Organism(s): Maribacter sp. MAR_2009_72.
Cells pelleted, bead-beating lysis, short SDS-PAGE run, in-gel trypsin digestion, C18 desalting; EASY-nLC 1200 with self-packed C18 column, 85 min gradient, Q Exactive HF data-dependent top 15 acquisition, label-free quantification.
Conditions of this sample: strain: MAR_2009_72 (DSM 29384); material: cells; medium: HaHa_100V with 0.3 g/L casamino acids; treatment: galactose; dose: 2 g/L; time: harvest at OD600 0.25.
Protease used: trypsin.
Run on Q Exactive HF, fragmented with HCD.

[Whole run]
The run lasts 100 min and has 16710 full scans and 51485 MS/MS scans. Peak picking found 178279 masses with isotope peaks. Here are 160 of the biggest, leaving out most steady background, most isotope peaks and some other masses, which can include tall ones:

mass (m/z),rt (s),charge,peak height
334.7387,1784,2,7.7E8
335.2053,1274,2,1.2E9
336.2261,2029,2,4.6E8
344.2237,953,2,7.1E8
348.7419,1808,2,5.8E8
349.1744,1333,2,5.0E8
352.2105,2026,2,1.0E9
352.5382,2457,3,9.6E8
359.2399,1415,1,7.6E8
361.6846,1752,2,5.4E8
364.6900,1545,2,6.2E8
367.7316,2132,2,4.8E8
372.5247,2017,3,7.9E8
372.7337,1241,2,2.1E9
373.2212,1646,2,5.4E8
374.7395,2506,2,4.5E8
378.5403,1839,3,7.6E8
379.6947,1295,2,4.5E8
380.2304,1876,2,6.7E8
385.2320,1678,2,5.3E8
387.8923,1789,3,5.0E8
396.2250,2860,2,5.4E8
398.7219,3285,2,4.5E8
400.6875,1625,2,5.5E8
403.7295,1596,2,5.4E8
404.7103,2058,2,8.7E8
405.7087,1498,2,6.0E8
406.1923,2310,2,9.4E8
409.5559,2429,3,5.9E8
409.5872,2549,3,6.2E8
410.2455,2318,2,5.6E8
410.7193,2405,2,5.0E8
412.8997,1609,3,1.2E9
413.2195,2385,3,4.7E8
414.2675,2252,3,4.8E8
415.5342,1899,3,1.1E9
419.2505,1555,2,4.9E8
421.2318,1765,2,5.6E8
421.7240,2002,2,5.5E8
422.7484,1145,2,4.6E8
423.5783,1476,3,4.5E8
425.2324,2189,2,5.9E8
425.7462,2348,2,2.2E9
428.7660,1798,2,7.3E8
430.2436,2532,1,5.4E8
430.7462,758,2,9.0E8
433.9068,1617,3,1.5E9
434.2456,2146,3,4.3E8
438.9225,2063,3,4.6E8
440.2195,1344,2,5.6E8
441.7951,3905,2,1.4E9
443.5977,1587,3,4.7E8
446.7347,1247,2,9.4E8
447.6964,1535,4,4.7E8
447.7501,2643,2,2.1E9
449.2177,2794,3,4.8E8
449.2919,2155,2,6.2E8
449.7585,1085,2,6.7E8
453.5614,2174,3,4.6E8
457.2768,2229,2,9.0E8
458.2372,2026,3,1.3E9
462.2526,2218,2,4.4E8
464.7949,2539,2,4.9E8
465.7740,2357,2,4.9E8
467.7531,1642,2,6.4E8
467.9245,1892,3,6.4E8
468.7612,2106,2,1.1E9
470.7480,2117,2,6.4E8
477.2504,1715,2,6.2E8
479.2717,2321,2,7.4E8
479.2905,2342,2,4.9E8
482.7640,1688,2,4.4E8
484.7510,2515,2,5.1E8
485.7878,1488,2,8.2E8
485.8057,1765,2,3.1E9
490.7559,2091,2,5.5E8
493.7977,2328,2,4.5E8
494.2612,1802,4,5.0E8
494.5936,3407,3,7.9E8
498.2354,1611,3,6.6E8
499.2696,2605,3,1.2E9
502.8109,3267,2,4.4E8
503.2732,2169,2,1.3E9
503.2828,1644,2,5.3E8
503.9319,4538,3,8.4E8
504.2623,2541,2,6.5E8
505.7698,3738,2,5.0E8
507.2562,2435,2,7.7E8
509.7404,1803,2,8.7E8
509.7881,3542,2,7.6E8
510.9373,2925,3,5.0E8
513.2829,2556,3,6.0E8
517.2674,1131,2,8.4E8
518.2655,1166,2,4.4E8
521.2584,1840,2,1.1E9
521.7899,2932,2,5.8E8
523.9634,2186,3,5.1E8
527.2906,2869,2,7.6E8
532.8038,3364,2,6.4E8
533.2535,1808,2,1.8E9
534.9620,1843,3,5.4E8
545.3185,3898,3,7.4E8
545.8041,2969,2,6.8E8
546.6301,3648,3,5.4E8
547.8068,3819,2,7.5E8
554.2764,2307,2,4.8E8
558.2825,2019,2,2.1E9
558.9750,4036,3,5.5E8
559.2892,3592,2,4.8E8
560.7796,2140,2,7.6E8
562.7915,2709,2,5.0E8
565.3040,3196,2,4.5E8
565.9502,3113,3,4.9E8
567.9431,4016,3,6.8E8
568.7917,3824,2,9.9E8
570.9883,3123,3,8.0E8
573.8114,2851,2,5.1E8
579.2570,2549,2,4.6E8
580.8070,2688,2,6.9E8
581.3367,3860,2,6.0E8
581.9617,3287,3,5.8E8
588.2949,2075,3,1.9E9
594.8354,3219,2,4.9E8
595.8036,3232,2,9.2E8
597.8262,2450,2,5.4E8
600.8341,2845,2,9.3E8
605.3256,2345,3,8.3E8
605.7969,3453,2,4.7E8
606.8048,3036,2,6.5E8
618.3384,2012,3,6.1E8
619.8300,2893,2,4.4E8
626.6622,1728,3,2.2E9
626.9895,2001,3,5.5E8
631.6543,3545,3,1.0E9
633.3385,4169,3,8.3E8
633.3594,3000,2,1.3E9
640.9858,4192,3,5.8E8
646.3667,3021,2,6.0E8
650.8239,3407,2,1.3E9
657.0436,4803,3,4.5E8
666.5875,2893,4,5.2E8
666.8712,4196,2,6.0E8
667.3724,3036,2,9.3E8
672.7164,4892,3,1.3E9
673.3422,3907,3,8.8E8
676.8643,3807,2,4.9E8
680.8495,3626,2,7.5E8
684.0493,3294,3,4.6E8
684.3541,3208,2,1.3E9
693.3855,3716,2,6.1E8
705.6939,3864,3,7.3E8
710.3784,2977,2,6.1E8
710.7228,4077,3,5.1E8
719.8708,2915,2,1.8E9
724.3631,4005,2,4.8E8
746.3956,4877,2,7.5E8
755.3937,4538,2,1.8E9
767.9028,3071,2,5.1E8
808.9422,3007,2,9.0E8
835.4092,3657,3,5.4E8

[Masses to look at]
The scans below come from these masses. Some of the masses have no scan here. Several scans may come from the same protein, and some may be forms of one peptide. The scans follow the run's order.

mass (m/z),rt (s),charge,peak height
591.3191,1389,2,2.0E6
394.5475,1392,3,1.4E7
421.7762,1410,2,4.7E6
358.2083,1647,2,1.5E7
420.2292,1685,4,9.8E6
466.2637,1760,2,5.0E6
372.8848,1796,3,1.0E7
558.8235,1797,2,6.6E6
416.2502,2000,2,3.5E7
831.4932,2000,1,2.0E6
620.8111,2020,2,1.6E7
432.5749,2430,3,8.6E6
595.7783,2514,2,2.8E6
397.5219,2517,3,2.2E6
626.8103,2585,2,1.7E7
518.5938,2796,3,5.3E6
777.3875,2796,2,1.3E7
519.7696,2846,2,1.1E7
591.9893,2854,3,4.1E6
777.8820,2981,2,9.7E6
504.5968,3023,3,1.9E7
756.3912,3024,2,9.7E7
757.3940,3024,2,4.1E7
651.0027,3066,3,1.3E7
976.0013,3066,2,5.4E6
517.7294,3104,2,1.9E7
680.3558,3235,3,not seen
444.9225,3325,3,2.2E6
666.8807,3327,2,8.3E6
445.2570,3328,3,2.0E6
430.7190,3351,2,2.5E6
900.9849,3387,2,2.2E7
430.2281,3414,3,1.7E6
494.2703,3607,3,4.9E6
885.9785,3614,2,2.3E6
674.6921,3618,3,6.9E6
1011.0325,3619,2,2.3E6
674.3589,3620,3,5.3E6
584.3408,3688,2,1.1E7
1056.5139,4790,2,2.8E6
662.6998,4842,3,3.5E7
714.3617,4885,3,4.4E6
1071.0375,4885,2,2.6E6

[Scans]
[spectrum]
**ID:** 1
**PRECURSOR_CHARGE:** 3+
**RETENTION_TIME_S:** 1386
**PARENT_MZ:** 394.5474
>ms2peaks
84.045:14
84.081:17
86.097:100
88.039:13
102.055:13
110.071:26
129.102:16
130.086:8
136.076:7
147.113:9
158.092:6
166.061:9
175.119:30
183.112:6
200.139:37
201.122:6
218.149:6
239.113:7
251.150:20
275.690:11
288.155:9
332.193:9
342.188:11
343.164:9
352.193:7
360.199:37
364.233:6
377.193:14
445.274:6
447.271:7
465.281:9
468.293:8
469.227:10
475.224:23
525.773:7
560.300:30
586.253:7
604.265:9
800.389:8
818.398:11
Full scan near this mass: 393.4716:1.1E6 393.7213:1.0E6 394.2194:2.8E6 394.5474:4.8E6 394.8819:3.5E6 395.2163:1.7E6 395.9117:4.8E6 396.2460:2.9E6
Suggested sequence: IIHTLEDGQR
Confidence: almost certain
Annotation: 175.119 -> y1, 360.199 -> y3, 475.224 -> y4, 604.265 -> y5, 818.398 -> y7, 364.233 -> b3, 465.281 -> b4, 158.092 -> y1-NH3, 342.188 -> y3-H2O, 586.253 -> y5-H2O, 800.389 -> y7-H2O, 469.227 -> y8-H2O²⁺, 525.773 -> y9-H2O²⁺, 447.271 -> b4-H2O, 239.113 -> HT internal, 251.150 -> IH internal, 84.045 -> immonium E-H2O, 86.097 -> immonium L/I, 88.039 -> immonium D, 102.055 -> immonium E, 110.071 -> immonium H

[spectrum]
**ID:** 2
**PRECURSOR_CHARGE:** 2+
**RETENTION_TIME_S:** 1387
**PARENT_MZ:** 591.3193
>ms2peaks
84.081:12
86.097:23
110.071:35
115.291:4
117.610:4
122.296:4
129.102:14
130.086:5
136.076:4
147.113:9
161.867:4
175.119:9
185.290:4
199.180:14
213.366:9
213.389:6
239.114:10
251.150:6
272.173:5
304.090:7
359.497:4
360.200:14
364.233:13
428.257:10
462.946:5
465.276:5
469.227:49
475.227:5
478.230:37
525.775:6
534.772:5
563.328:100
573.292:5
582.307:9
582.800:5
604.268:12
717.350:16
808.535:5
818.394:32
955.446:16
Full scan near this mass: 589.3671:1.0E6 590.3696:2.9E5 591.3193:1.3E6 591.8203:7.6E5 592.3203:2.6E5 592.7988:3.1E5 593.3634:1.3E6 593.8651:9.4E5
The same neutral mass as scan 1, in a different charge state and at about the same time. Recurring here: that scan's b3, b4, y1, y3, y4, y5 and y7.
Suggested sequence: IIHTLEDGQR
Confidence: almost certain
Annotation: 175.119 -> y1, 360.200 -> y3, 475.227 -> y4, 604.268 -> y5, 717.350 -> y6, 818.394 -> y7, 955.446 -> y8, 478.230 -> y8²⁺, 534.772 -> y9²⁺, 364.233 -> b3, 465.276 -> b4, 469.227 -> y8-H2O²⁺, 525.775 -> y9-H2O²⁺, 199.180 -> a2, 582.307 -> precursor-H2O²⁺, 582.800 -> precursor-NH3²⁺, 239.114 -> HT internal, 251.150 -> IH internal, 86.097 -> immonium L/I, 110.071 -> immonium H

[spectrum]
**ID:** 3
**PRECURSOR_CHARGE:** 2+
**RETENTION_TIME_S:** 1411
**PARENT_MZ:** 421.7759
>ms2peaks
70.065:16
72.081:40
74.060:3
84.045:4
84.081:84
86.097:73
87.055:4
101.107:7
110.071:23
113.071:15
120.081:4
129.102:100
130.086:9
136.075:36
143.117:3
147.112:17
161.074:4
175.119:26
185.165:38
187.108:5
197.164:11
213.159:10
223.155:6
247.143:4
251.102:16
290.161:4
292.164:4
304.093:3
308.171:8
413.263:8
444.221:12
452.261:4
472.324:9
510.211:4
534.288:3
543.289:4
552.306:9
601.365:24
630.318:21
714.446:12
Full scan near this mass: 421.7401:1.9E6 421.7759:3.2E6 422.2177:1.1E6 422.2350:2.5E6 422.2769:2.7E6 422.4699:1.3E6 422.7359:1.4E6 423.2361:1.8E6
Suggested sequence: KIEAIIR
Confidence: almost certain
Annotation: 175.119 -> y1, 472.324 -> y4, 601.365 -> y5, 714.446 -> y6, 101.107 -> a1, 413.263 -> precursor-NH3²⁺, 84.045 -> immonium E-H2O, 84.081 -> immonium K-NH3, 86.097 -> immonium L/I

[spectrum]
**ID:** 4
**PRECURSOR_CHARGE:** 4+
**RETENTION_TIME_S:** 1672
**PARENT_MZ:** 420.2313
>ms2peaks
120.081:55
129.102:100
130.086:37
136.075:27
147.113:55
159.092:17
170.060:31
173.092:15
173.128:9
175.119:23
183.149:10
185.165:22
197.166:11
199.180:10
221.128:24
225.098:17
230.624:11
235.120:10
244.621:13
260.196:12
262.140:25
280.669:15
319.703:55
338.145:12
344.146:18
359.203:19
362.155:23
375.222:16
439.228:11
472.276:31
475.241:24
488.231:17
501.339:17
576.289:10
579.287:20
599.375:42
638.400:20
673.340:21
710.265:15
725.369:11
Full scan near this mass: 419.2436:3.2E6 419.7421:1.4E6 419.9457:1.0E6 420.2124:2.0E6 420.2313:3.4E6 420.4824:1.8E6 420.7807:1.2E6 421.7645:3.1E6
Suggested sequence: SHHLITFNQKPIDK
Confidence: almost certain
Annotation: 147.113 -> y1, 262.140 -> y2, 375.222 -> y3, 472.276 -> y4, 225.098 -> b2, 362.155 -> b3, 475.241 -> b4, 129.102 -> y1-H2O, 130.086 -> y1-NH3, 344.146 -> b3-H2O, 120.081 -> immonium F

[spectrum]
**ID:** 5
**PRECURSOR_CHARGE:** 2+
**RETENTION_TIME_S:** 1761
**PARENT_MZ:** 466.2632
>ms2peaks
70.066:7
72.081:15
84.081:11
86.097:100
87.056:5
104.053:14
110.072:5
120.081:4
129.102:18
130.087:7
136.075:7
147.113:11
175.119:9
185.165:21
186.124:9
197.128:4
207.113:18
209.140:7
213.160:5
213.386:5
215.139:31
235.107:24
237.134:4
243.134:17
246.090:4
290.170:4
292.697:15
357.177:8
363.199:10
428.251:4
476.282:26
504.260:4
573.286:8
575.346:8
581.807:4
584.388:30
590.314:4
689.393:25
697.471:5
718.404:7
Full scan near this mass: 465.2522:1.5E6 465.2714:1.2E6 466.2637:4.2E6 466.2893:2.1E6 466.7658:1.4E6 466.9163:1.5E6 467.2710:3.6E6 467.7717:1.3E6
Suggested sequence: LENVITSR
Confidence: almost certain
Annotation: 175.119 -> y1, 363.199 -> y3, 476.282 -> y4, 575.346 -> y5, 689.393 -> y6, 243.134 -> b2, 357.177 -> b3, 215.139 -> a2, 185.165 -> VI-CO internal, 213.160 -> VI internal, 428.251 -> NVIT internal, 72.081 -> immonium V, 86.097 -> immonium L/I, 87.056 -> immonium N

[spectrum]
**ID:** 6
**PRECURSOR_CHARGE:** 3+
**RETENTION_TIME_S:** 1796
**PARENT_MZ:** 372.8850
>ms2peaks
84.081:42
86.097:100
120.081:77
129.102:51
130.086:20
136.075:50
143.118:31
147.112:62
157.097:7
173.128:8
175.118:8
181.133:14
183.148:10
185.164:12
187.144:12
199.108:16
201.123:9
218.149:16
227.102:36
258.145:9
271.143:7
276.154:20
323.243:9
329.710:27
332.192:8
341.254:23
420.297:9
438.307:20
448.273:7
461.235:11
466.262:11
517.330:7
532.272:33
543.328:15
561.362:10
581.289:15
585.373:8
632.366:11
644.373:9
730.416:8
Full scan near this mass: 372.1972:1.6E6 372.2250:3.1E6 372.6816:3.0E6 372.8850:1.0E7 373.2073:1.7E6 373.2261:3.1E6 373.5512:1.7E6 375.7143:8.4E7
Suggested sequence: KLVPFAENAK
Confidence: almost certain
Annotation: 147.112 -> y1, 218.149 -> y2, 332.192 -> y3, 461.235 -> y4, 532.272 -> y5, 341.254 -> b3, 438.307 -> b4, 585.373 -> b5, 129.102 -> y1-H2O, 130.086 -> y1-NH3, 201.123 -> y2-NH3, 323.243 -> b3-H2O, 420.297 -> b4-H2O, 84.081 -> immonium K-NH3, 86.097 -> immonium L/I, 120.081 -> immonium F

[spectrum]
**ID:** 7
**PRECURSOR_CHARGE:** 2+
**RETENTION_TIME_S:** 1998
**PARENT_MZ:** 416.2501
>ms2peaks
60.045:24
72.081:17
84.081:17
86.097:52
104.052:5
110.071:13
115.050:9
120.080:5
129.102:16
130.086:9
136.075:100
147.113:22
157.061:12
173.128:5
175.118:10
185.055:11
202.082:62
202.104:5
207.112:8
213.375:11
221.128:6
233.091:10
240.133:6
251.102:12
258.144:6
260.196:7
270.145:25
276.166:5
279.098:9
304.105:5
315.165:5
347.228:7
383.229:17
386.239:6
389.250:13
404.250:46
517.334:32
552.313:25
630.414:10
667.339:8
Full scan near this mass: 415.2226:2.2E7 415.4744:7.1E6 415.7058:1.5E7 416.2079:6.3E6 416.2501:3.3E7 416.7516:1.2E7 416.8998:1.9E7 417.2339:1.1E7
Suggested sequence: SNIIGSLK
Confidence: almost certain
Annotation: 147.113 -> y1, 260.196 -> y2, 347.228 -> y3, 404.250 -> y4, 517.334 -> y5, 630.414 -> y6, 202.082 -> b2, 315.165 -> b3, 129.102 -> y1-H2O, 130.086 -> y1-NH3, 386.239 -> y4-H2O, 185.055 -> b2-NH3, 60.045 -> a1, 240.133 -> IGS-H2O internal, 258.144 -> IGS internal, 84.081 -> immonium K-NH3, 86.097 -> immonium L/I

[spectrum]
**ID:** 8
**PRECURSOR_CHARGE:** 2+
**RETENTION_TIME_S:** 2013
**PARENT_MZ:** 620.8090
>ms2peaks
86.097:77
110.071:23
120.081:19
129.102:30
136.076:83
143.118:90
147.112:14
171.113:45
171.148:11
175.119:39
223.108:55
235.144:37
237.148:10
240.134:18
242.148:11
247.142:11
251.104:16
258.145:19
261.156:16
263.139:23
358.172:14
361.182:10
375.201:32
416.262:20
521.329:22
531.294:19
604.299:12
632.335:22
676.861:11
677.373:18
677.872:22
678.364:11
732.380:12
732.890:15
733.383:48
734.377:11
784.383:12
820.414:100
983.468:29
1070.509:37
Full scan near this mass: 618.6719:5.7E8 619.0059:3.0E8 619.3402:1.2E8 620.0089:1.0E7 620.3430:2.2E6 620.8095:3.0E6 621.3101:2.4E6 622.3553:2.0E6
Suggested sequence: GISYSTTDIQR
Confidence: highly likely
Annotation: 175.119 -> y1, 416.262 -> y3, 632.335 -> y5, 733.383 -> y6, 820.414 -> y7, 1070.509 -> y9, 171.113 -> b2, 258.145 -> b3, 240.134 -> b3-H2O, 143.118 -> a2, 223.108 -> SY-CO internal, 242.148 -> IQ internal, 251.104 -> SY internal, 86.097 -> immonium L/I, 136.076 -> immonium Y

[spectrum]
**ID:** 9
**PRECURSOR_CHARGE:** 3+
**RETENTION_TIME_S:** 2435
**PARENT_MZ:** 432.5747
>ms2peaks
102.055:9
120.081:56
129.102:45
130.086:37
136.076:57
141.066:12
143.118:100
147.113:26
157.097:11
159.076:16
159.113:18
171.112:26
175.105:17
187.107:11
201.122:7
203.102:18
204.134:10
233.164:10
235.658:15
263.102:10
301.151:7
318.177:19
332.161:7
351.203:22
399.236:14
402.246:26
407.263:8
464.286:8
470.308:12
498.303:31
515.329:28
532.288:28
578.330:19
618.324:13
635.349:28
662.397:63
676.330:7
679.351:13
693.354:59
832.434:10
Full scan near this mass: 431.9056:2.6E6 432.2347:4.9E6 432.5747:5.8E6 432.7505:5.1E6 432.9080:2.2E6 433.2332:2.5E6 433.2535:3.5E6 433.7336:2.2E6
Suggested sequence: LREVYGNLGFK
Confidence: almost certain
Annotation: 147.113 -> y1, 351.203 -> y3, 464.286 -> y4, 578.330 -> y5, 635.349 -> y6, 318.177 -> y6²⁺, 399.236 -> b3, 498.303 -> b4, 832.434 -> b7, 129.102 -> y1-H2O, 130.086 -> y1-NH3, 618.324 -> y6-NH3, 470.308 -> a4, 102.055 -> immonium E, 120.081 -> immonium F, 136.076 -> immonium Y

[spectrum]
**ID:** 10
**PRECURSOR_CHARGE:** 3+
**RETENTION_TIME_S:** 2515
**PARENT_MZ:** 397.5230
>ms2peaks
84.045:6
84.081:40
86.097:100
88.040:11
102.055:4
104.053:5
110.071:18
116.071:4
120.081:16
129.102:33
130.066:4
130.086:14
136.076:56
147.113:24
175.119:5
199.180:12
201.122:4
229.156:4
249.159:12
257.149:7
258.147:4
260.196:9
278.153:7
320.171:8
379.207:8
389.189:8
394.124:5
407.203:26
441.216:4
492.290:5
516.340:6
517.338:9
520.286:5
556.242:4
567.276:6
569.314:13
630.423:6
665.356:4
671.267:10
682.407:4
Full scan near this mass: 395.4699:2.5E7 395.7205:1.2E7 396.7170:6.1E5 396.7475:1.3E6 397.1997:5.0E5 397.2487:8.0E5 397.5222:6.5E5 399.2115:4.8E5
Suggested sequence: RYSLDDYMK
Confidence: almost certain
Annotation: 147.113 -> y1, 278.153 -> y2, 441.216 -> y3, 556.242 -> y4, 671.267 -> y5, 320.171 -> b2, 407.203 -> b3, 520.286 -> b4, 129.102 -> y1-H2O, 130.086 -> y1-NH3, 389.189 -> b3-H2O, 379.207 -> a3, 492.290 -> a4, 201.122 -> SL internal, 394.124 -> DDY internal, 84.081 -> immonium K-NH3, 86.097 -> immonium L/I, 88.040 -> immonium D, 104.053 -> immonium M, 136.076 -> immonium Y

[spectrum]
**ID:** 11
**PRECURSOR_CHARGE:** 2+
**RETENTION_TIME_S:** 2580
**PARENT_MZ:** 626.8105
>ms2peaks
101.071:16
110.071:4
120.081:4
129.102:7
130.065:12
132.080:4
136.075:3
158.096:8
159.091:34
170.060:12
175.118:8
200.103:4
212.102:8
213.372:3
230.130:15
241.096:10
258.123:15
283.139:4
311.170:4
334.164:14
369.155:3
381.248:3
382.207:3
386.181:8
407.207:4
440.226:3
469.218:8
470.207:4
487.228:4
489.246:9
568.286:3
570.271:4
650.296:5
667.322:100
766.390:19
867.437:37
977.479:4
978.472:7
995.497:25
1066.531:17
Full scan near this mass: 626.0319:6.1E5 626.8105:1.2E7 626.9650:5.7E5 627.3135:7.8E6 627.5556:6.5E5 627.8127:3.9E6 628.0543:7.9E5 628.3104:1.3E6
Suggested sequence: WAQTVPYTMR
Confidence: almost certain
Annotation: 175.118 -> y1, 407.207 -> y3, 570.271 -> y4, 667.322 -> y5, 334.164 -> y5²⁺, 766.390 -> y6, 867.437 -> y7, 995.497 -> y8, 1066.531 -> y9, 258.123 -> b2, 386.181 -> b3, 487.228 -> b4, 650.296 -> y5-NH3, 977.479 -> y8-H2O, 978.472 -> y8-NH3, 489.246 -> y8-H2O²⁺, 369.155 -> b3-NH3, 469.218 -> b4-H2O, 470.207 -> b4-NH3, 568.286 -> b5-H2O, 230.130 -> a2, 200.103 -> AQ internal, 101.071 -> immonium Q, 136.075 -> immonium Y, 159.091 -> immonium W

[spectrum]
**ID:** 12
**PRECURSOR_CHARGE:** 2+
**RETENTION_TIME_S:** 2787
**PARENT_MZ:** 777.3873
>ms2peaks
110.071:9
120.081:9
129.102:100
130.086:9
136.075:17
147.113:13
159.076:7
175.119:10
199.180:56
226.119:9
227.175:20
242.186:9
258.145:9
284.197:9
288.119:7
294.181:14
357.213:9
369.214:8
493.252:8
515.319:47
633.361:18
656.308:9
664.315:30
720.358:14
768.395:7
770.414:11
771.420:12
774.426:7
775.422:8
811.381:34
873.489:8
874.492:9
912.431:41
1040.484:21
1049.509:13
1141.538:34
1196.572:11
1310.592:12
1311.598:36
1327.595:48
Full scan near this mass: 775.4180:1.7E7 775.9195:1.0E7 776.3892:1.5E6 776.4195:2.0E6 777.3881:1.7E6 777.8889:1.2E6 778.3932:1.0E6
Suggested sequence: LIGETQTFGNNGFR
Confidence: almost certain
Annotation: 175.119 -> y1, 493.252 -> y4, 664.315 -> y6, 811.381 -> y7, 912.431 -> y8, 1040.484 -> y9, 1141.538 -> y10, 1327.595 -> y12, 227.175 -> b2, 284.197 -> b3, 199.180 -> a2, 288.119 -> GET internal, 120.081 -> immonium F

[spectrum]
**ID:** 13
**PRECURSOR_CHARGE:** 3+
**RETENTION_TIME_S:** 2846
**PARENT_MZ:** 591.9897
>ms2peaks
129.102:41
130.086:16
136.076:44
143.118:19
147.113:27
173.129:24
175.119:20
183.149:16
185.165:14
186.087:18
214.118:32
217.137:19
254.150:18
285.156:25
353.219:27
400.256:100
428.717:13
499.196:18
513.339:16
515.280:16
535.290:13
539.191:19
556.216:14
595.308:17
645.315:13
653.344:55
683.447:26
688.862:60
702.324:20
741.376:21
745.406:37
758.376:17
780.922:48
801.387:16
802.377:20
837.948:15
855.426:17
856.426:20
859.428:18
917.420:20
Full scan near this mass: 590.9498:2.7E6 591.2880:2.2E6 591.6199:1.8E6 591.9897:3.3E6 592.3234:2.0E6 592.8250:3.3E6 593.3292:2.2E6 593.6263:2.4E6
Suggested sequence: VNAIAPGFFIGNQNRR
Confidence: highly likely
Annotation: 175.119 -> y1, 653.344 -> y11²⁺, 688.862 -> y12²⁺, 745.406 -> y13²⁺, 780.922 -> y14²⁺, 837.948 -> y15²⁺, 214.118 -> b2, 285.156 -> b3, 353.219 -> AIAP internal
Another precursor seems to contribute: MIREDGVDPYTFAEK/3 at m/z 590.95, with 147.113 -> y1, 595.308 -> y5, 702.324 -> b6, 758.376 -> y6, 801.387 -> b7, 855.426 -> y7

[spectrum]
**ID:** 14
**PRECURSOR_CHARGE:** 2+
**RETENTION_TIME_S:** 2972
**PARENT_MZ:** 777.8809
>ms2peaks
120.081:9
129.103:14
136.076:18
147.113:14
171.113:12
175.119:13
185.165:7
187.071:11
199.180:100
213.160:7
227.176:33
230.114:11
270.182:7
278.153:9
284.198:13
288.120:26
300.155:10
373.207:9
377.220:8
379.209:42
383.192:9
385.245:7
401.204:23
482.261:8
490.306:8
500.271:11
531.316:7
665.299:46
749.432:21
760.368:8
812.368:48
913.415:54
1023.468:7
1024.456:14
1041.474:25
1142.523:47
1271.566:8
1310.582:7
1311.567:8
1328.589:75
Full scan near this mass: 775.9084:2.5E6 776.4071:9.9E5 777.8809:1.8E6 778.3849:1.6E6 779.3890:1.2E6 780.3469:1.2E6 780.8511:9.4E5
Compared with scan 12, the neutral mass is about 0.99 Da heavier. Shared peaks include scan 12's b2, b3 and y1. Shifted by that mass: scan 12's y6 to 665.299, y7 to 812.368, y8 to 913.415, y9 to 1041.474, y10 to 1142.523.
Suggested sequence: LIGETQTFGNN(deam)GFR
Confidence: almost certain
Annotation: 175.119 -> y1, 379.209 -> y3, 665.299 -> y6, 812.368 -> y7, 913.415 -> y8, 1041.474 -> y9, 1142.523 -> y10, 1271.566 -> y11, 1328.589 -> y12, 227.176 -> b2, 284.198 -> b3, 1023.468 -> y9-H2O, 1024.456 -> y9-NH3, 1310.582 -> y12-H2O, 1311.567 -> y12-NH3, 199.180 -> a2, 171.113 -> IG internal, 187.071 -> GE internal, 230.114 -> TQ internal, 288.120 -> GET internal, 300.155 -> IGE internal, 401.204 -> IGET internal, 120.081 -> immonium F

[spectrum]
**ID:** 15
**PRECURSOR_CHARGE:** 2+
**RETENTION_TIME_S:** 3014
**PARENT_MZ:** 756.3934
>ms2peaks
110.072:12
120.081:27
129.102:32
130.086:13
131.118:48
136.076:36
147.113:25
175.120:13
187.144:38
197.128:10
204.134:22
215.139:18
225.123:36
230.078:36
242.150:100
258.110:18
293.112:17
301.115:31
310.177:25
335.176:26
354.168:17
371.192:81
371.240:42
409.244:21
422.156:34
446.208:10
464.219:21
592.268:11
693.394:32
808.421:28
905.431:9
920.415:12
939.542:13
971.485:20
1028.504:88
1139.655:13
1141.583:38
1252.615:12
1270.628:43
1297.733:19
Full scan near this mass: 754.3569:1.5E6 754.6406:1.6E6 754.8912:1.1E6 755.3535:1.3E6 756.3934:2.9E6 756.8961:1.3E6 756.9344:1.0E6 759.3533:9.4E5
Suggested sequence: LQEIGYDGGGIVYK
Confidence: almost certain
Annotation: 147.113 -> y1, 310.177 -> y2, 409.244 -> y3, 693.394 -> y7, 808.421 -> y8, 971.485 -> y9, 1028.504 -> y10, 1141.583 -> y11, 1270.628 -> y12, 242.150 -> b2, 371.192 -> b3, 129.102 -> y1-H2O, 130.086 -> y1-NH3, 1252.615 -> y12-H2O, 225.123 -> b2-NH3, 354.168 -> b3-NH3, 230.078 -> DGG internal, 258.110 -> QE internal, 136.076 -> immonium Y

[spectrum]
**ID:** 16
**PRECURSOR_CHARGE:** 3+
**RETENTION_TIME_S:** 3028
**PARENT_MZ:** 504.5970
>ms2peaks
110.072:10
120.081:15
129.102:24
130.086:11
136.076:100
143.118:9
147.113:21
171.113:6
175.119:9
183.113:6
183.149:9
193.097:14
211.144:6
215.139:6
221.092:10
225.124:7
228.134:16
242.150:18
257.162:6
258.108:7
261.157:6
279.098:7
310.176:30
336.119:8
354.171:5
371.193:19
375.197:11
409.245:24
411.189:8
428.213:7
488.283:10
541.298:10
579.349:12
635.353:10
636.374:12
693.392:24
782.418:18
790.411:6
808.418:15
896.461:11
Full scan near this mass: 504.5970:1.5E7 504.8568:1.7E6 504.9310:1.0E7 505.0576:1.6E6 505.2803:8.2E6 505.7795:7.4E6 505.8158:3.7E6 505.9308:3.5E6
Same neutral mass as scan 15, in a different charge state and at about the same time. Shared peaks include that scan's b2, b3, y1, y2, y3, y7 and y8.
Suggested sequence: LQEIGYDGGGIVYK
Confidence: almost certain
Annotation: 147.113 -> y1, 310.176 -> y2, 409.245 -> y3, 579.349 -> y5, 636.374 -> y6, 693.392 -> y7, 808.418 -> y8, 242.150 -> b2, 371.193 -> b3, 541.298 -> b5, 129.102 -> y1-H2O, 130.086 -> y1-NH3, 790.411 -> y8-H2O, 225.124 -> b2-NH3, 143.118 -> IG-CO internal, 171.113 -> IG internal, 193.097 -> GY-CO internal, 221.092 -> GY internal, 258.108 -> QE internal, 279.098 -> YD internal, 336.119 -> GYD internal, 428.213 -> QEIG internal, 136.076 -> immonium Y
Another precursor seems to contribute: INFFINNK/2 at m/z 505.28, with 228.134 -> b2, 261.157 -> y2, 375.197 -> y3, 488.283 -> y4, 635.353 -> b5, 782.418 -> y6, 896.461 -> y7

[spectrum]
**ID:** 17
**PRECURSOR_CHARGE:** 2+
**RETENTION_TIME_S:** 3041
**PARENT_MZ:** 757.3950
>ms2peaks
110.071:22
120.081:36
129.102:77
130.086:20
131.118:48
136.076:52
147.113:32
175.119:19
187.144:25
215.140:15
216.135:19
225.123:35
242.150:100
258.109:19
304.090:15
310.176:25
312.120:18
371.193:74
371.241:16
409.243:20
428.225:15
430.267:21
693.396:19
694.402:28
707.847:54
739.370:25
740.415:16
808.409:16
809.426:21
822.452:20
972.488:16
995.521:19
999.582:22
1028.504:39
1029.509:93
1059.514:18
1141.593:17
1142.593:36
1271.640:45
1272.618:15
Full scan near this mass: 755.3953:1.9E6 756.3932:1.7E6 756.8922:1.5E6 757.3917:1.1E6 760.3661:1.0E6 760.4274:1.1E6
Suggested sequence: LQEIGYDGGGIVYK via the M+2 peak
Confidence: almost certain
Annotation: 147.113 -> y1, 310.176 -> y2, 409.243 -> y3, 693.396 -> y7, 1028.504 -> y10, 1141.593 -> y11, 242.150 -> b2, 371.193 -> b3, 129.102 -> y1-H2O, 130.086 -> y1-NH3, 225.123 -> b2-NH3, 136.076 -> immonium Y, 694.402 -> y7 13C, 1029.509 -> y10 13C, 1142.593 -> y11 13C

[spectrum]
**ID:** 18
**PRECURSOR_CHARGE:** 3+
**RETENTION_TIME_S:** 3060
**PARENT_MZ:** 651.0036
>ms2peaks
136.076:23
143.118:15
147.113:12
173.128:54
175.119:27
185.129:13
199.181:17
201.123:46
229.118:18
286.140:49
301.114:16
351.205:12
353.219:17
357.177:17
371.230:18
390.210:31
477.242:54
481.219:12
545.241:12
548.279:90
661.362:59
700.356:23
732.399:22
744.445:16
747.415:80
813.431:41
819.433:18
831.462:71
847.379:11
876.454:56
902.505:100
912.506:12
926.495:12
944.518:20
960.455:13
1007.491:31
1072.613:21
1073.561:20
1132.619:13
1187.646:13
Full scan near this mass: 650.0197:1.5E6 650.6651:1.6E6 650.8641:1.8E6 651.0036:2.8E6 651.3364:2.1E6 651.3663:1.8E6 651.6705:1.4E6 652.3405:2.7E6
Suggested sequence: TVLSNSGTAIMGSAIASGSAR
Confidence: almost certain
Annotation: 175.119 -> y1, 390.210 -> y4, 477.242 -> y5, 548.279 -> y6, 661.362 -> y7, 732.399 -> y8, 819.433 -> y9, 876.454 -> y10, 1007.491 -> y11, 201.123 -> b2, 926.495 -> b10-H2O, 173.128 -> a2, 185.129 -> AI internal
Another precursor seems to contribute: IDGIASAQILGSR/2 at m/z 650.86, with 229.118 -> b2, 286.140 -> b3, 902.505 -> y9, 1072.613 -> y11, 1187.646 -> y12

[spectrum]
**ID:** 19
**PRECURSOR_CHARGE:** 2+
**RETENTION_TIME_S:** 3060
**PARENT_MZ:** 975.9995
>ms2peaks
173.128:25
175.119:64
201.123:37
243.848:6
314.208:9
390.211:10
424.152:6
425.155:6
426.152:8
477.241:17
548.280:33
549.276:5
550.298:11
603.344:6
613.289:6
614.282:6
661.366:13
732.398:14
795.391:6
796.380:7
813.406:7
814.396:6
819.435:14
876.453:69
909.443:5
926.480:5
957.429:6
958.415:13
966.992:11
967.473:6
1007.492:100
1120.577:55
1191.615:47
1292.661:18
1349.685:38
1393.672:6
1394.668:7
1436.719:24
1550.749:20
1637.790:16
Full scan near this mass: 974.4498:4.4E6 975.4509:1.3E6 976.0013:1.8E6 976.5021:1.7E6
The same neutral mass as scan 18, at another charge and at about the same time. Shared peaks include scan 18's y4, y5, y6, y7, y8, y9, y10 and y11.
Suggested sequence: TVLSNSGTAIMGSAIASGSAR
Confidence: almost certain
Annotation: 175.119 -> y1, 390.211 -> y4, 477.241 -> y5, 548.280 -> y6, 661.366 -> y7, 732.398 -> y8, 819.435 -> y9, 876.453 -> y10, 1007.492 -> y11, 1120.577 -> y12, 1191.615 -> y13, 1292.661 -> y14, 1349.685 -> y15, 1436.719 -> y16, 1550.749 -> y17, 1637.790 -> y18, 201.123 -> b2, 314.208 -> b3, 813.406 -> b9-H2O, 814.396 -> b9-NH3, 173.128 -> a2, 966.992 -> precursor-H2O²⁺

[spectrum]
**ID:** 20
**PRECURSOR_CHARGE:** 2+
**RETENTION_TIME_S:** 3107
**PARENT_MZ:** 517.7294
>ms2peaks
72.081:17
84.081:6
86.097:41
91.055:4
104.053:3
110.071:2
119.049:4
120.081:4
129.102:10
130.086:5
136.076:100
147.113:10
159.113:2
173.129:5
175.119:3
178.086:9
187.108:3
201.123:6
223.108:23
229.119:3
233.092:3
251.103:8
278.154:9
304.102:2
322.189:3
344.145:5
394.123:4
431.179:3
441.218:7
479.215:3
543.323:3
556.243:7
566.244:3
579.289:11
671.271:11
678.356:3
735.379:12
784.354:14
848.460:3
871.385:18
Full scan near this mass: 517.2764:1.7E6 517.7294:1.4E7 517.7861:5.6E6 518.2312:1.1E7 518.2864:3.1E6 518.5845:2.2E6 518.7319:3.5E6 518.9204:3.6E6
Compared with scan 10, the neutral mass is about 156.10 Da lighter. The peaks in common include scan 10's y1, y2, y3, y4 and y5. Shifted by that mass: scan 10's b3 to 251.103 (b2 here).
Suggested sequence: YSLDDYMK
Confidence: almost certain
Annotation: 147.113 -> y1, 278.154 -> y2, 441.218 -> y3, 556.243 -> y4, 671.271 -> y5, 784.354 -> y6, 871.385 -> y7, 251.103 -> b2, 479.215 -> b4, 129.102 -> y1-H2O, 130.086 -> y1-NH3, 233.092 -> b2-H2O, 223.108 -> a2, 173.129 -> SL-CO internal, 201.123 -> SL internal, 229.119 -> LD internal, 344.145 -> LDD internal, 394.123 -> DDY internal, 431.179 -> SLDD internal, 84.081 -> immonium K-NH3, 86.097 -> immonium L/I, 104.053 -> immonium M, 136.076 -> immonium Y

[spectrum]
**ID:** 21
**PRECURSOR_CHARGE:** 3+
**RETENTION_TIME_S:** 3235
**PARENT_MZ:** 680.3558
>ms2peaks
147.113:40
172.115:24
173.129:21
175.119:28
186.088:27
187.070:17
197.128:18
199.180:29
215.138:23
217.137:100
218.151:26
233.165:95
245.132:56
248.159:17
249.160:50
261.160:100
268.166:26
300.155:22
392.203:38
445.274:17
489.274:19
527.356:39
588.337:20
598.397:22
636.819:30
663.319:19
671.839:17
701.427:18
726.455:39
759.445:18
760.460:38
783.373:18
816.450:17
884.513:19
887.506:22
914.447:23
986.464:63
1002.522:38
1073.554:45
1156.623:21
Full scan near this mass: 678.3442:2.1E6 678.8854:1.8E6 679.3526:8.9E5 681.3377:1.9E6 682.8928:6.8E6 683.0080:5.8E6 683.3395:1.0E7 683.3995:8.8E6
Suggested sequence: MIFITAGM(ox)GGGTGTGAAPVIAK via the M+2 peak
Confidence: highly likely
Annotation: 147.113 -> y1, 218.151 -> y2, 527.356 -> y5, 598.397 -> y6, 726.455 -> y8, 884.513 -> y10, 1156.623 -> y14, 245.132 -> b2, 392.203 -> b3, 671.839 -> y16-H2O²⁺, 217.137 -> a2, 268.166 -> APV internal

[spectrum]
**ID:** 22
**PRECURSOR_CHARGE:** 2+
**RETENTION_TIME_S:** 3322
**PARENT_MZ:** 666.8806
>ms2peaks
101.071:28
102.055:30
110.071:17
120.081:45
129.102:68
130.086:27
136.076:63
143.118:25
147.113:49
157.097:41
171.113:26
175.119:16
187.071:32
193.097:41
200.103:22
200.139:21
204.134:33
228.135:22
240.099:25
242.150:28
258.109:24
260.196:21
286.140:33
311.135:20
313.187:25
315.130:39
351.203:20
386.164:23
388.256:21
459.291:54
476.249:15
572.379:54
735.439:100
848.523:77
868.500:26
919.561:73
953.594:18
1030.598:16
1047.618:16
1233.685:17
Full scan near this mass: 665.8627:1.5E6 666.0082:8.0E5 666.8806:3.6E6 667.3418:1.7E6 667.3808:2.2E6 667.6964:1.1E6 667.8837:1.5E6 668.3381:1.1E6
Suggested sequence: VGEQALYLAQLK
Confidence: almost certain
Annotation: 147.113 -> y1, 260.196 -> y2, 388.256 -> y3, 459.291 -> y4, 572.379 -> y5, 735.439 -> y6, 848.523 -> y7, 919.561 -> y8, 1047.618 -> y9, 1233.685 -> y11, 157.097 -> b2, 286.140 -> b3, 130.086 -> y1-NH3, 1030.598 -> y9-NH3, 129.102 -> a2, 187.071 -> GE internal, 200.103 -> QA internal, 240.099 -> EQ-H2O internal, 242.150 -> QL internal, 258.109 -> EQ internal, 313.187 -> QAL internal, 315.130 -> GEQ internal, 386.164 -> GEQA internal, 476.249 -> QALY internal, 101.071 -> immonium Q, 102.055 -> immonium E, 136.076 -> immonium Y

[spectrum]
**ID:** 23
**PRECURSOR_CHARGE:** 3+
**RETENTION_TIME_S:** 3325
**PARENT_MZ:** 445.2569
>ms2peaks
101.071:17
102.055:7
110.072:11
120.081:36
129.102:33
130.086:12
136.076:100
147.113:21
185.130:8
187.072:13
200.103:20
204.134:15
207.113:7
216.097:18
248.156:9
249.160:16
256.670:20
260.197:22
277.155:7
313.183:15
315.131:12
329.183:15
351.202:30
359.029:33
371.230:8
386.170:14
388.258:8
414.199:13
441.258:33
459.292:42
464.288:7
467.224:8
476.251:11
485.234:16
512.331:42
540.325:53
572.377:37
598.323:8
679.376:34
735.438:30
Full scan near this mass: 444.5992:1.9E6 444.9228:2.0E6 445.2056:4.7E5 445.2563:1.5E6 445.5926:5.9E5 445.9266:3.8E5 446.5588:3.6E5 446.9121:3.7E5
Suggested sequence: VGEQALYLAQLK via the M+1 peak
Confidence: almost certain
Annotation: 147.113 -> y1, 260.197 -> y2, 388.258 -> y3, 459.292 -> y4, 572.377 -> y5, 735.438 -> y6, 414.199 -> b4, 485.234 -> b5, 598.323 -> b6, 130.086 -> y1-NH3, 371.230 -> y3-NH3, 467.224 -> b5-H2O, 129.102 -> a2, 185.130 -> AL internal, 187.072 -> GE internal, 200.103 -> QA internal, 249.160 -> LY-CO internal, 277.155 -> LY internal, 315.131 -> GEQ internal, 386.170 -> GEQA internal, 476.251 -> QALY internal, 101.071 -> immonium Q, 102.055 -> immonium E, 136.076 -> immonium Y

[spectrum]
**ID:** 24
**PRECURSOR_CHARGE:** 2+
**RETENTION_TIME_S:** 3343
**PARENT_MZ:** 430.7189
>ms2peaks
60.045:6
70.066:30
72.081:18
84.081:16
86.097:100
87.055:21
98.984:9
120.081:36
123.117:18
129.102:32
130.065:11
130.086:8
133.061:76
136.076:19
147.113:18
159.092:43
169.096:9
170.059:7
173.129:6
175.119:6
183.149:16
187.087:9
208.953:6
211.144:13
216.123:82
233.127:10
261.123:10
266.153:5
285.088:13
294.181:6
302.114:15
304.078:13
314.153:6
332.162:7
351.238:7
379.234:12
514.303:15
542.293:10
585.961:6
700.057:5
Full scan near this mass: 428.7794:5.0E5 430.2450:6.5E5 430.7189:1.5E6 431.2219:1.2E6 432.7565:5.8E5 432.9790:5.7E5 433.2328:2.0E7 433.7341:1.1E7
Suggested sequence: unknown

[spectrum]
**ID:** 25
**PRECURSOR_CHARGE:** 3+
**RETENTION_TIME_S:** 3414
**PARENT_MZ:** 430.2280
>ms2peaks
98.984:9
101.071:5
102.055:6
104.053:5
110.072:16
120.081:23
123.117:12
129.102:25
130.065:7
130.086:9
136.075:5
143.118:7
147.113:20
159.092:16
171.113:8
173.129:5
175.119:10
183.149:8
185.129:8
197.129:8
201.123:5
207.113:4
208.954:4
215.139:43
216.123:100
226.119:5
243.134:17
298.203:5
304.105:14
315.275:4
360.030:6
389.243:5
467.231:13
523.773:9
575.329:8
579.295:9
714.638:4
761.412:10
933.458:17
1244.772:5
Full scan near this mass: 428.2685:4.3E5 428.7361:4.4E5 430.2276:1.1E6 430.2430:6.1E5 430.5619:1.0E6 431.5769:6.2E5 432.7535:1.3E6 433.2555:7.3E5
Suggested sequence: LEIGDWWNKK
Confidence: almost certain
Annotation: 147.113 -> y1, 575.329 -> y4, 761.412 -> y5, 933.458 -> y7, 467.231 -> y7²⁺, 523.773 -> y8²⁺, 243.134 -> b2, 129.102 -> y1-H2O, 130.086 -> y1-NH3, 579.295 -> y9-H2O²⁺, 215.139 -> a2, 102.055 -> immonium E, 159.092 -> immonium W

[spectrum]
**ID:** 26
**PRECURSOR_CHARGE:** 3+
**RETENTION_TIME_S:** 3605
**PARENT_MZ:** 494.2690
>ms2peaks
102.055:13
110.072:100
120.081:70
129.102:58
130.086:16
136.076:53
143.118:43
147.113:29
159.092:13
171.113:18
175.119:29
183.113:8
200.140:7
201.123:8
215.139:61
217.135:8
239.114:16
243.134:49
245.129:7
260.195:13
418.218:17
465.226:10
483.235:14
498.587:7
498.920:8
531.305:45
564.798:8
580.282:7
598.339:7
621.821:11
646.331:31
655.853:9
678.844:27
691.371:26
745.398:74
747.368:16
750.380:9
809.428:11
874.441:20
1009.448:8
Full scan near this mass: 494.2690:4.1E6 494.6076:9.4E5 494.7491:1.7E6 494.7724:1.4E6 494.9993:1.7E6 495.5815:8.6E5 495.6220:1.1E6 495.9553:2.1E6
Suggested sequence: VADTDHELLNLLK
Confidence: highly likely
Annotation: 147.113 -> y1, 260.195 -> y2, 598.339 -> y10²⁺, 655.853 -> y11²⁺, 691.371 -> y12²⁺, 171.113 -> b2, 129.102 -> y1-H2O, 130.086 -> y1-NH3, 143.118 -> a2, 102.055 -> immonium E, 110.072 -> immonium H

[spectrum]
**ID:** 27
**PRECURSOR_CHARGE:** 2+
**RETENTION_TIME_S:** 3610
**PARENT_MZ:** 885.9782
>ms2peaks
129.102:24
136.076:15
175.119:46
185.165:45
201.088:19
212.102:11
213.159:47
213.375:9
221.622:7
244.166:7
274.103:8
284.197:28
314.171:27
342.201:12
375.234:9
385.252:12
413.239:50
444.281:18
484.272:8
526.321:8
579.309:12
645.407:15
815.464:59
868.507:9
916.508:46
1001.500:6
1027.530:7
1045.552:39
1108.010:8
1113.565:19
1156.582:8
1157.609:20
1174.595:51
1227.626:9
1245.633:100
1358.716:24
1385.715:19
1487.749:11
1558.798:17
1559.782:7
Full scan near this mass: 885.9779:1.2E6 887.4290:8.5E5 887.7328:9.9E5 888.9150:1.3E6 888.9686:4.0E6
Suggested sequence: VIAEIAEETPLTESIR
Confidence: almost certain
Annotation: 175.119 -> y1, 375.234 -> y3, 815.464 -> y7, 916.508 -> y8, 1045.552 -> y9, 1174.595 -> y10, 1245.633 -> y11, 1358.716 -> y12, 1487.749 -> y13, 1558.798 -> y14, 213.159 -> b2, 284.197 -> b3, 413.239 -> b4, 526.321 -> b5, 1156.582 -> y10-H2O, 1227.626 -> y11-H2O, 185.165 -> a2, 201.088 -> AE internal, 314.171 -> IAE internal

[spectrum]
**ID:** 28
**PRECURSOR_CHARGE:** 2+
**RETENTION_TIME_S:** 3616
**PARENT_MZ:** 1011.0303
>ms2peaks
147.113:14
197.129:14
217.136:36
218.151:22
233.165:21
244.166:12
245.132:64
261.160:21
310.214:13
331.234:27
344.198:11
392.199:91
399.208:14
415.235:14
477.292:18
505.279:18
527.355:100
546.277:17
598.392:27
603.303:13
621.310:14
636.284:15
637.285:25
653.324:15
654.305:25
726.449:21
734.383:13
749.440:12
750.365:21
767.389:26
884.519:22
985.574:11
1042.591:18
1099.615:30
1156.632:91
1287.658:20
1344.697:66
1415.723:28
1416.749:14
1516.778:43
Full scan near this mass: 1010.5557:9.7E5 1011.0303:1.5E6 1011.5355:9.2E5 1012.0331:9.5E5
Suggested sequence: MIFITAGMGGGTGTGAAPVIAK
Confidence: almost certain
Annotation: 147.113 -> y1, 218.151 -> y2, 331.234 -> y3, 527.355 -> y5, 598.392 -> y6, 726.449 -> y8, 884.519 -> y10, 985.574 -> y11, 1042.591 -> y12, 1099.615 -> y13, 1156.632 -> y14, 1287.658 -> y15, 1344.697 -> y16, 1415.723 -> y17, 1516.778 -> y18, 245.132 -> b2, 392.199 -> b3, 505.279 -> b4, 734.383 -> b7, 217.136 -> a2, 477.292 -> a4, 197.129 -> PV internal, 233.165 -> IF-CO internal, 261.160 -> IF internal, 310.214 -> PVI internal

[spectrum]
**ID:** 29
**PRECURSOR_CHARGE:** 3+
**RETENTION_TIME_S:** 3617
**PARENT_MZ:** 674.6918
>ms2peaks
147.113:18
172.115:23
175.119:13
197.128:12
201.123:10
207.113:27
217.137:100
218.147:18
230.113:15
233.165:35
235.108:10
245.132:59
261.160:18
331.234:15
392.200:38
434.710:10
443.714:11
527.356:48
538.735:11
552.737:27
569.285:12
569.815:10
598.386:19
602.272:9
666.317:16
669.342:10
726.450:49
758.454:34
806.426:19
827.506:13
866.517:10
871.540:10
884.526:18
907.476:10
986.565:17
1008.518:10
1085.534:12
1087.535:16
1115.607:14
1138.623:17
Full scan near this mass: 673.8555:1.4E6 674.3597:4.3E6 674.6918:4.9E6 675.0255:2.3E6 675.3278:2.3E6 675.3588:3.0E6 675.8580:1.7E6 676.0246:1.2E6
Suggested sequence: MIFITAGMGGGTGTGAAPVIAK via the M+1 peak
Confidence: highly likely
Annotation: 147.113 -> y1, 218.147 -> y2, 331.234 -> y3, 527.356 -> y5, 598.386 -> y6, 726.450 -> y8, 827.506 -> y9, 884.526 -> y10, 245.132 -> b2, 392.200 -> b3, 201.123 -> y2-NH3, 866.517 -> y10-H2O, 1138.623 -> y14-H2O, 569.815 -> y14-H2O²⁺, 806.426 -> y19-H2O²⁺, 217.137 -> a2, 197.128 -> PV internal, 230.113 -> TAG internal, 233.165 -> IF-CO internal, 261.160 -> IF internal

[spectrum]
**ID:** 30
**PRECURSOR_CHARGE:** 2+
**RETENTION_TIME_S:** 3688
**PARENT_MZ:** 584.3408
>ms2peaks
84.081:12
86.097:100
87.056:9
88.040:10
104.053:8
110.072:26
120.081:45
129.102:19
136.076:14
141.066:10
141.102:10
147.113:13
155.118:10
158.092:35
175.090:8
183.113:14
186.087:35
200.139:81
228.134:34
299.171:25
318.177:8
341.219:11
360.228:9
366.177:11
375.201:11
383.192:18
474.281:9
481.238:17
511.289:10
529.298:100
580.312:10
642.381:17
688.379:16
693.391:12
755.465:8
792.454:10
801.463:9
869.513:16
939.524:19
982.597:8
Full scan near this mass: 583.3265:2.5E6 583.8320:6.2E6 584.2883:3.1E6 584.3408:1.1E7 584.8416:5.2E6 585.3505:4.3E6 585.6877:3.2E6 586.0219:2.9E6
Suggested sequence: NALNLIPGLDK
Confidence: almost certain
Annotation: 147.113 -> y1, 529.298 -> y5, 642.381 -> y6, 755.465 -> y7, 869.513 -> y8, 982.597 -> y9, 186.087 -> b2, 299.171 -> b3, 129.102 -> y1-H2O, 511.289 -> y5-H2O, 87.056 -> a1, 158.092 -> a2, 200.139 -> LN-CO internal, 228.134 -> LN internal, 341.219 -> LNL internal, 383.192 -> PGLD internal, 84.081 -> immonium K-NH3, 86.097 -> immonium L/I, 88.040 -> immonium D

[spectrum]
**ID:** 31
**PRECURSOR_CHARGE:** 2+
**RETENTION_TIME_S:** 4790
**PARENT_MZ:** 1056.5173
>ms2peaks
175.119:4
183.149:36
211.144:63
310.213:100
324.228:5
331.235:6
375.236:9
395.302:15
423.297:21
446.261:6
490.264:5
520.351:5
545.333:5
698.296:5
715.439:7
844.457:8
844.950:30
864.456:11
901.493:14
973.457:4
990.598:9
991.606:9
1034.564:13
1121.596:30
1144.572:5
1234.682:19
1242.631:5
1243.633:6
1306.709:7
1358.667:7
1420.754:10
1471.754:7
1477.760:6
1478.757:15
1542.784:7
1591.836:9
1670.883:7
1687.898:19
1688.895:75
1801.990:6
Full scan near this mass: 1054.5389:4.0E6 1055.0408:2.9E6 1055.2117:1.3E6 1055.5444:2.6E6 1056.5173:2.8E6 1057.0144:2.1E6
Suggested sequence: YNENGNWLSGINFIDSLR
Confidence: highly likely
Annotation: 175.119 -> y1, 375.236 -> y3, 490.264 -> y4, 864.456 -> y7, 1034.564 -> y9, 1121.596 -> y10, 1234.682 -> y11, 1420.754 -> y12, 1591.836 -> y14

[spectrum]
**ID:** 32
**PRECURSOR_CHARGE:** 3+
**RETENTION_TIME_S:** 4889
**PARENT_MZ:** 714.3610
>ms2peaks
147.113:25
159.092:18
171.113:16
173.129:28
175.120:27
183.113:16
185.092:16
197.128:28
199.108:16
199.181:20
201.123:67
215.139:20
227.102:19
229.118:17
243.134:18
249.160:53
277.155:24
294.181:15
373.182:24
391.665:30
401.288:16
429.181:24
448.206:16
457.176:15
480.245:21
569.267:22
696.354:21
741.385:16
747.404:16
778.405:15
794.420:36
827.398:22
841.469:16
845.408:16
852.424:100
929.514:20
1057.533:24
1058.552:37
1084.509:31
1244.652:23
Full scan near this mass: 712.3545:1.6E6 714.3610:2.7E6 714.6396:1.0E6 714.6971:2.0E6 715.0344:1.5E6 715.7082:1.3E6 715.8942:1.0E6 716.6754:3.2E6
Suggested sequence: EMDVLTVGIVTMPFQFEGK
Confidence: highly likely
Annotation: 147.113 -> y1, 480.245 -> y4, 852.424 -> y7, 1084.509 -> y9, 845.408 -> b8, 457.176 -> b4-H2O, 827.398 -> b8-H2O

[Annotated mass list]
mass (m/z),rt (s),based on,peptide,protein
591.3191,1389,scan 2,IIHTLEDGQR,ftsZ
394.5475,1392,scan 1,IIHTLEDGQR,ftsZ
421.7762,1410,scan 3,KIEAIIR,Nitrogen regulatory protein P-II 1 (A0A1H4P8J7)
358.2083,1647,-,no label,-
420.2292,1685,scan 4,SHHLITFNQKPIDK,-
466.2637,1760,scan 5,LENVITSR,-
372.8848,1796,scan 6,KLVPFAENAK,-
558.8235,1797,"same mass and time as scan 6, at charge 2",KLVPFAENAK,-
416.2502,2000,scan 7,SNIIGSLK,-
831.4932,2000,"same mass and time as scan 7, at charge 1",SNIIGSLK,-
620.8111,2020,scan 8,GISYSTTDIQR,Nitrogen regulatory protein P-II 1 (A0A1H4P8J7)
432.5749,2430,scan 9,LREVYGNLGFK,ftsZ
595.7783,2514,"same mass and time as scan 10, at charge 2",RYSLDDYMK,ftsZ
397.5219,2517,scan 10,RYSLDDYMK,ftsZ
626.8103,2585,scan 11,WAQTVPYTMR,-
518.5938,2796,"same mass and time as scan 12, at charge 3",LIGETQTFGNNGFR,-
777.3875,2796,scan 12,LIGETQTFGNNGFR,-
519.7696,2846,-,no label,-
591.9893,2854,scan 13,VNAIAPGFFIGNQNRR,-
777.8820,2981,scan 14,LIGETQTFGNN(deam)GFR,-
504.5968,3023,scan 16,LQEIGYDGGGIVYK,-
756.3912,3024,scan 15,LQEIGYDGGGIVYK,-
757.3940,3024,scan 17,LQEIGYDGGGIVYK via the M+2 peak,-
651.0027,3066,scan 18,TVLSNSGTAIMGSAIASGSAR,a variant or close relative of ftsZ
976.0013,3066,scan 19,TVLSNSGTAIMGSAIASGSAR,a variant or close relative of ftsZ
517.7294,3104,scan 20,YSLDDYMK,ftsZ
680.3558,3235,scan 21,MIFITAGM(ox)GGGTGTGAAPVIAK via the M+2 peak,ftsZ
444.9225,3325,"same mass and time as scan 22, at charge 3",VGEQALYLAQLK,ABC-2 type transport system ATP-binding protein (A0ABY0UM34)
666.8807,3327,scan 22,VGEQALYLAQLK,ABC-2 type transport system ATP-binding protein (A0ABY0UM34)
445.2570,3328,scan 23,VGEQALYLAQLK via the M+1 peak,ABC-2 type transport system ATP-binding protein (A0ABY0UM34)
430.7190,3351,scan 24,no label,-
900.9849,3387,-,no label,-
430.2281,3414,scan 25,LEIGDWWNKK,ABC-2 type transport system ATP-binding protein (A0ABY0UM34)
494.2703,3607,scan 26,VADTDHELLNLLK,-
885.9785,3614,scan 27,VIAEIAEETPLTESIR,-
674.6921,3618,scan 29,MIFITAGMGGGTGTGAAPVIAK via the M+1 peak,ftsZ
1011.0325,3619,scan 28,MIFITAGMGGGTGTGAAPVIAK,ftsZ
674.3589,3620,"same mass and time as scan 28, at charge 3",MIFITAGMGGGTGTGAAPVIAK,ftsZ
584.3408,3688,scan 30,NALNLIPGLDK,-
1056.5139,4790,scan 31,YNENGNWLSGINFIDSLR,-
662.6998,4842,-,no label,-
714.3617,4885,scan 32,EMDVLTVGIVTMPFQFEGK,ftsZ
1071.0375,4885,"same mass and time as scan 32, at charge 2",EMDVLTVGIVTMPFQFEGK,ftsZ

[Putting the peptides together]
- Scans 1, 2, 9, 10, 18, 19, 20, 21, 28, 29 and 32: 7 peptides of Cell division protein FtsZ (ftsZ, A0ABY0U3A0, Maribacter dokdonensis) or of its close relatives.
- Scans 3 and 8: 2 peptides of Nitrogen regulatory protein P-II 1 (SAMN05192540_2185, A0A1H4P8J7, Maribacter dokdonensis). These scans cover residues 3-9 and 47-57 of its 112 residues.
- Scans 22, 23 and 25: 2 peptides of ABC-2 type transport system ATP-binding protein (SAMN05192545_2305, A0ABY0UM34, Maribacter dokdonensis). These scans cover residues 91-102 and 120-129 of its 312 residues.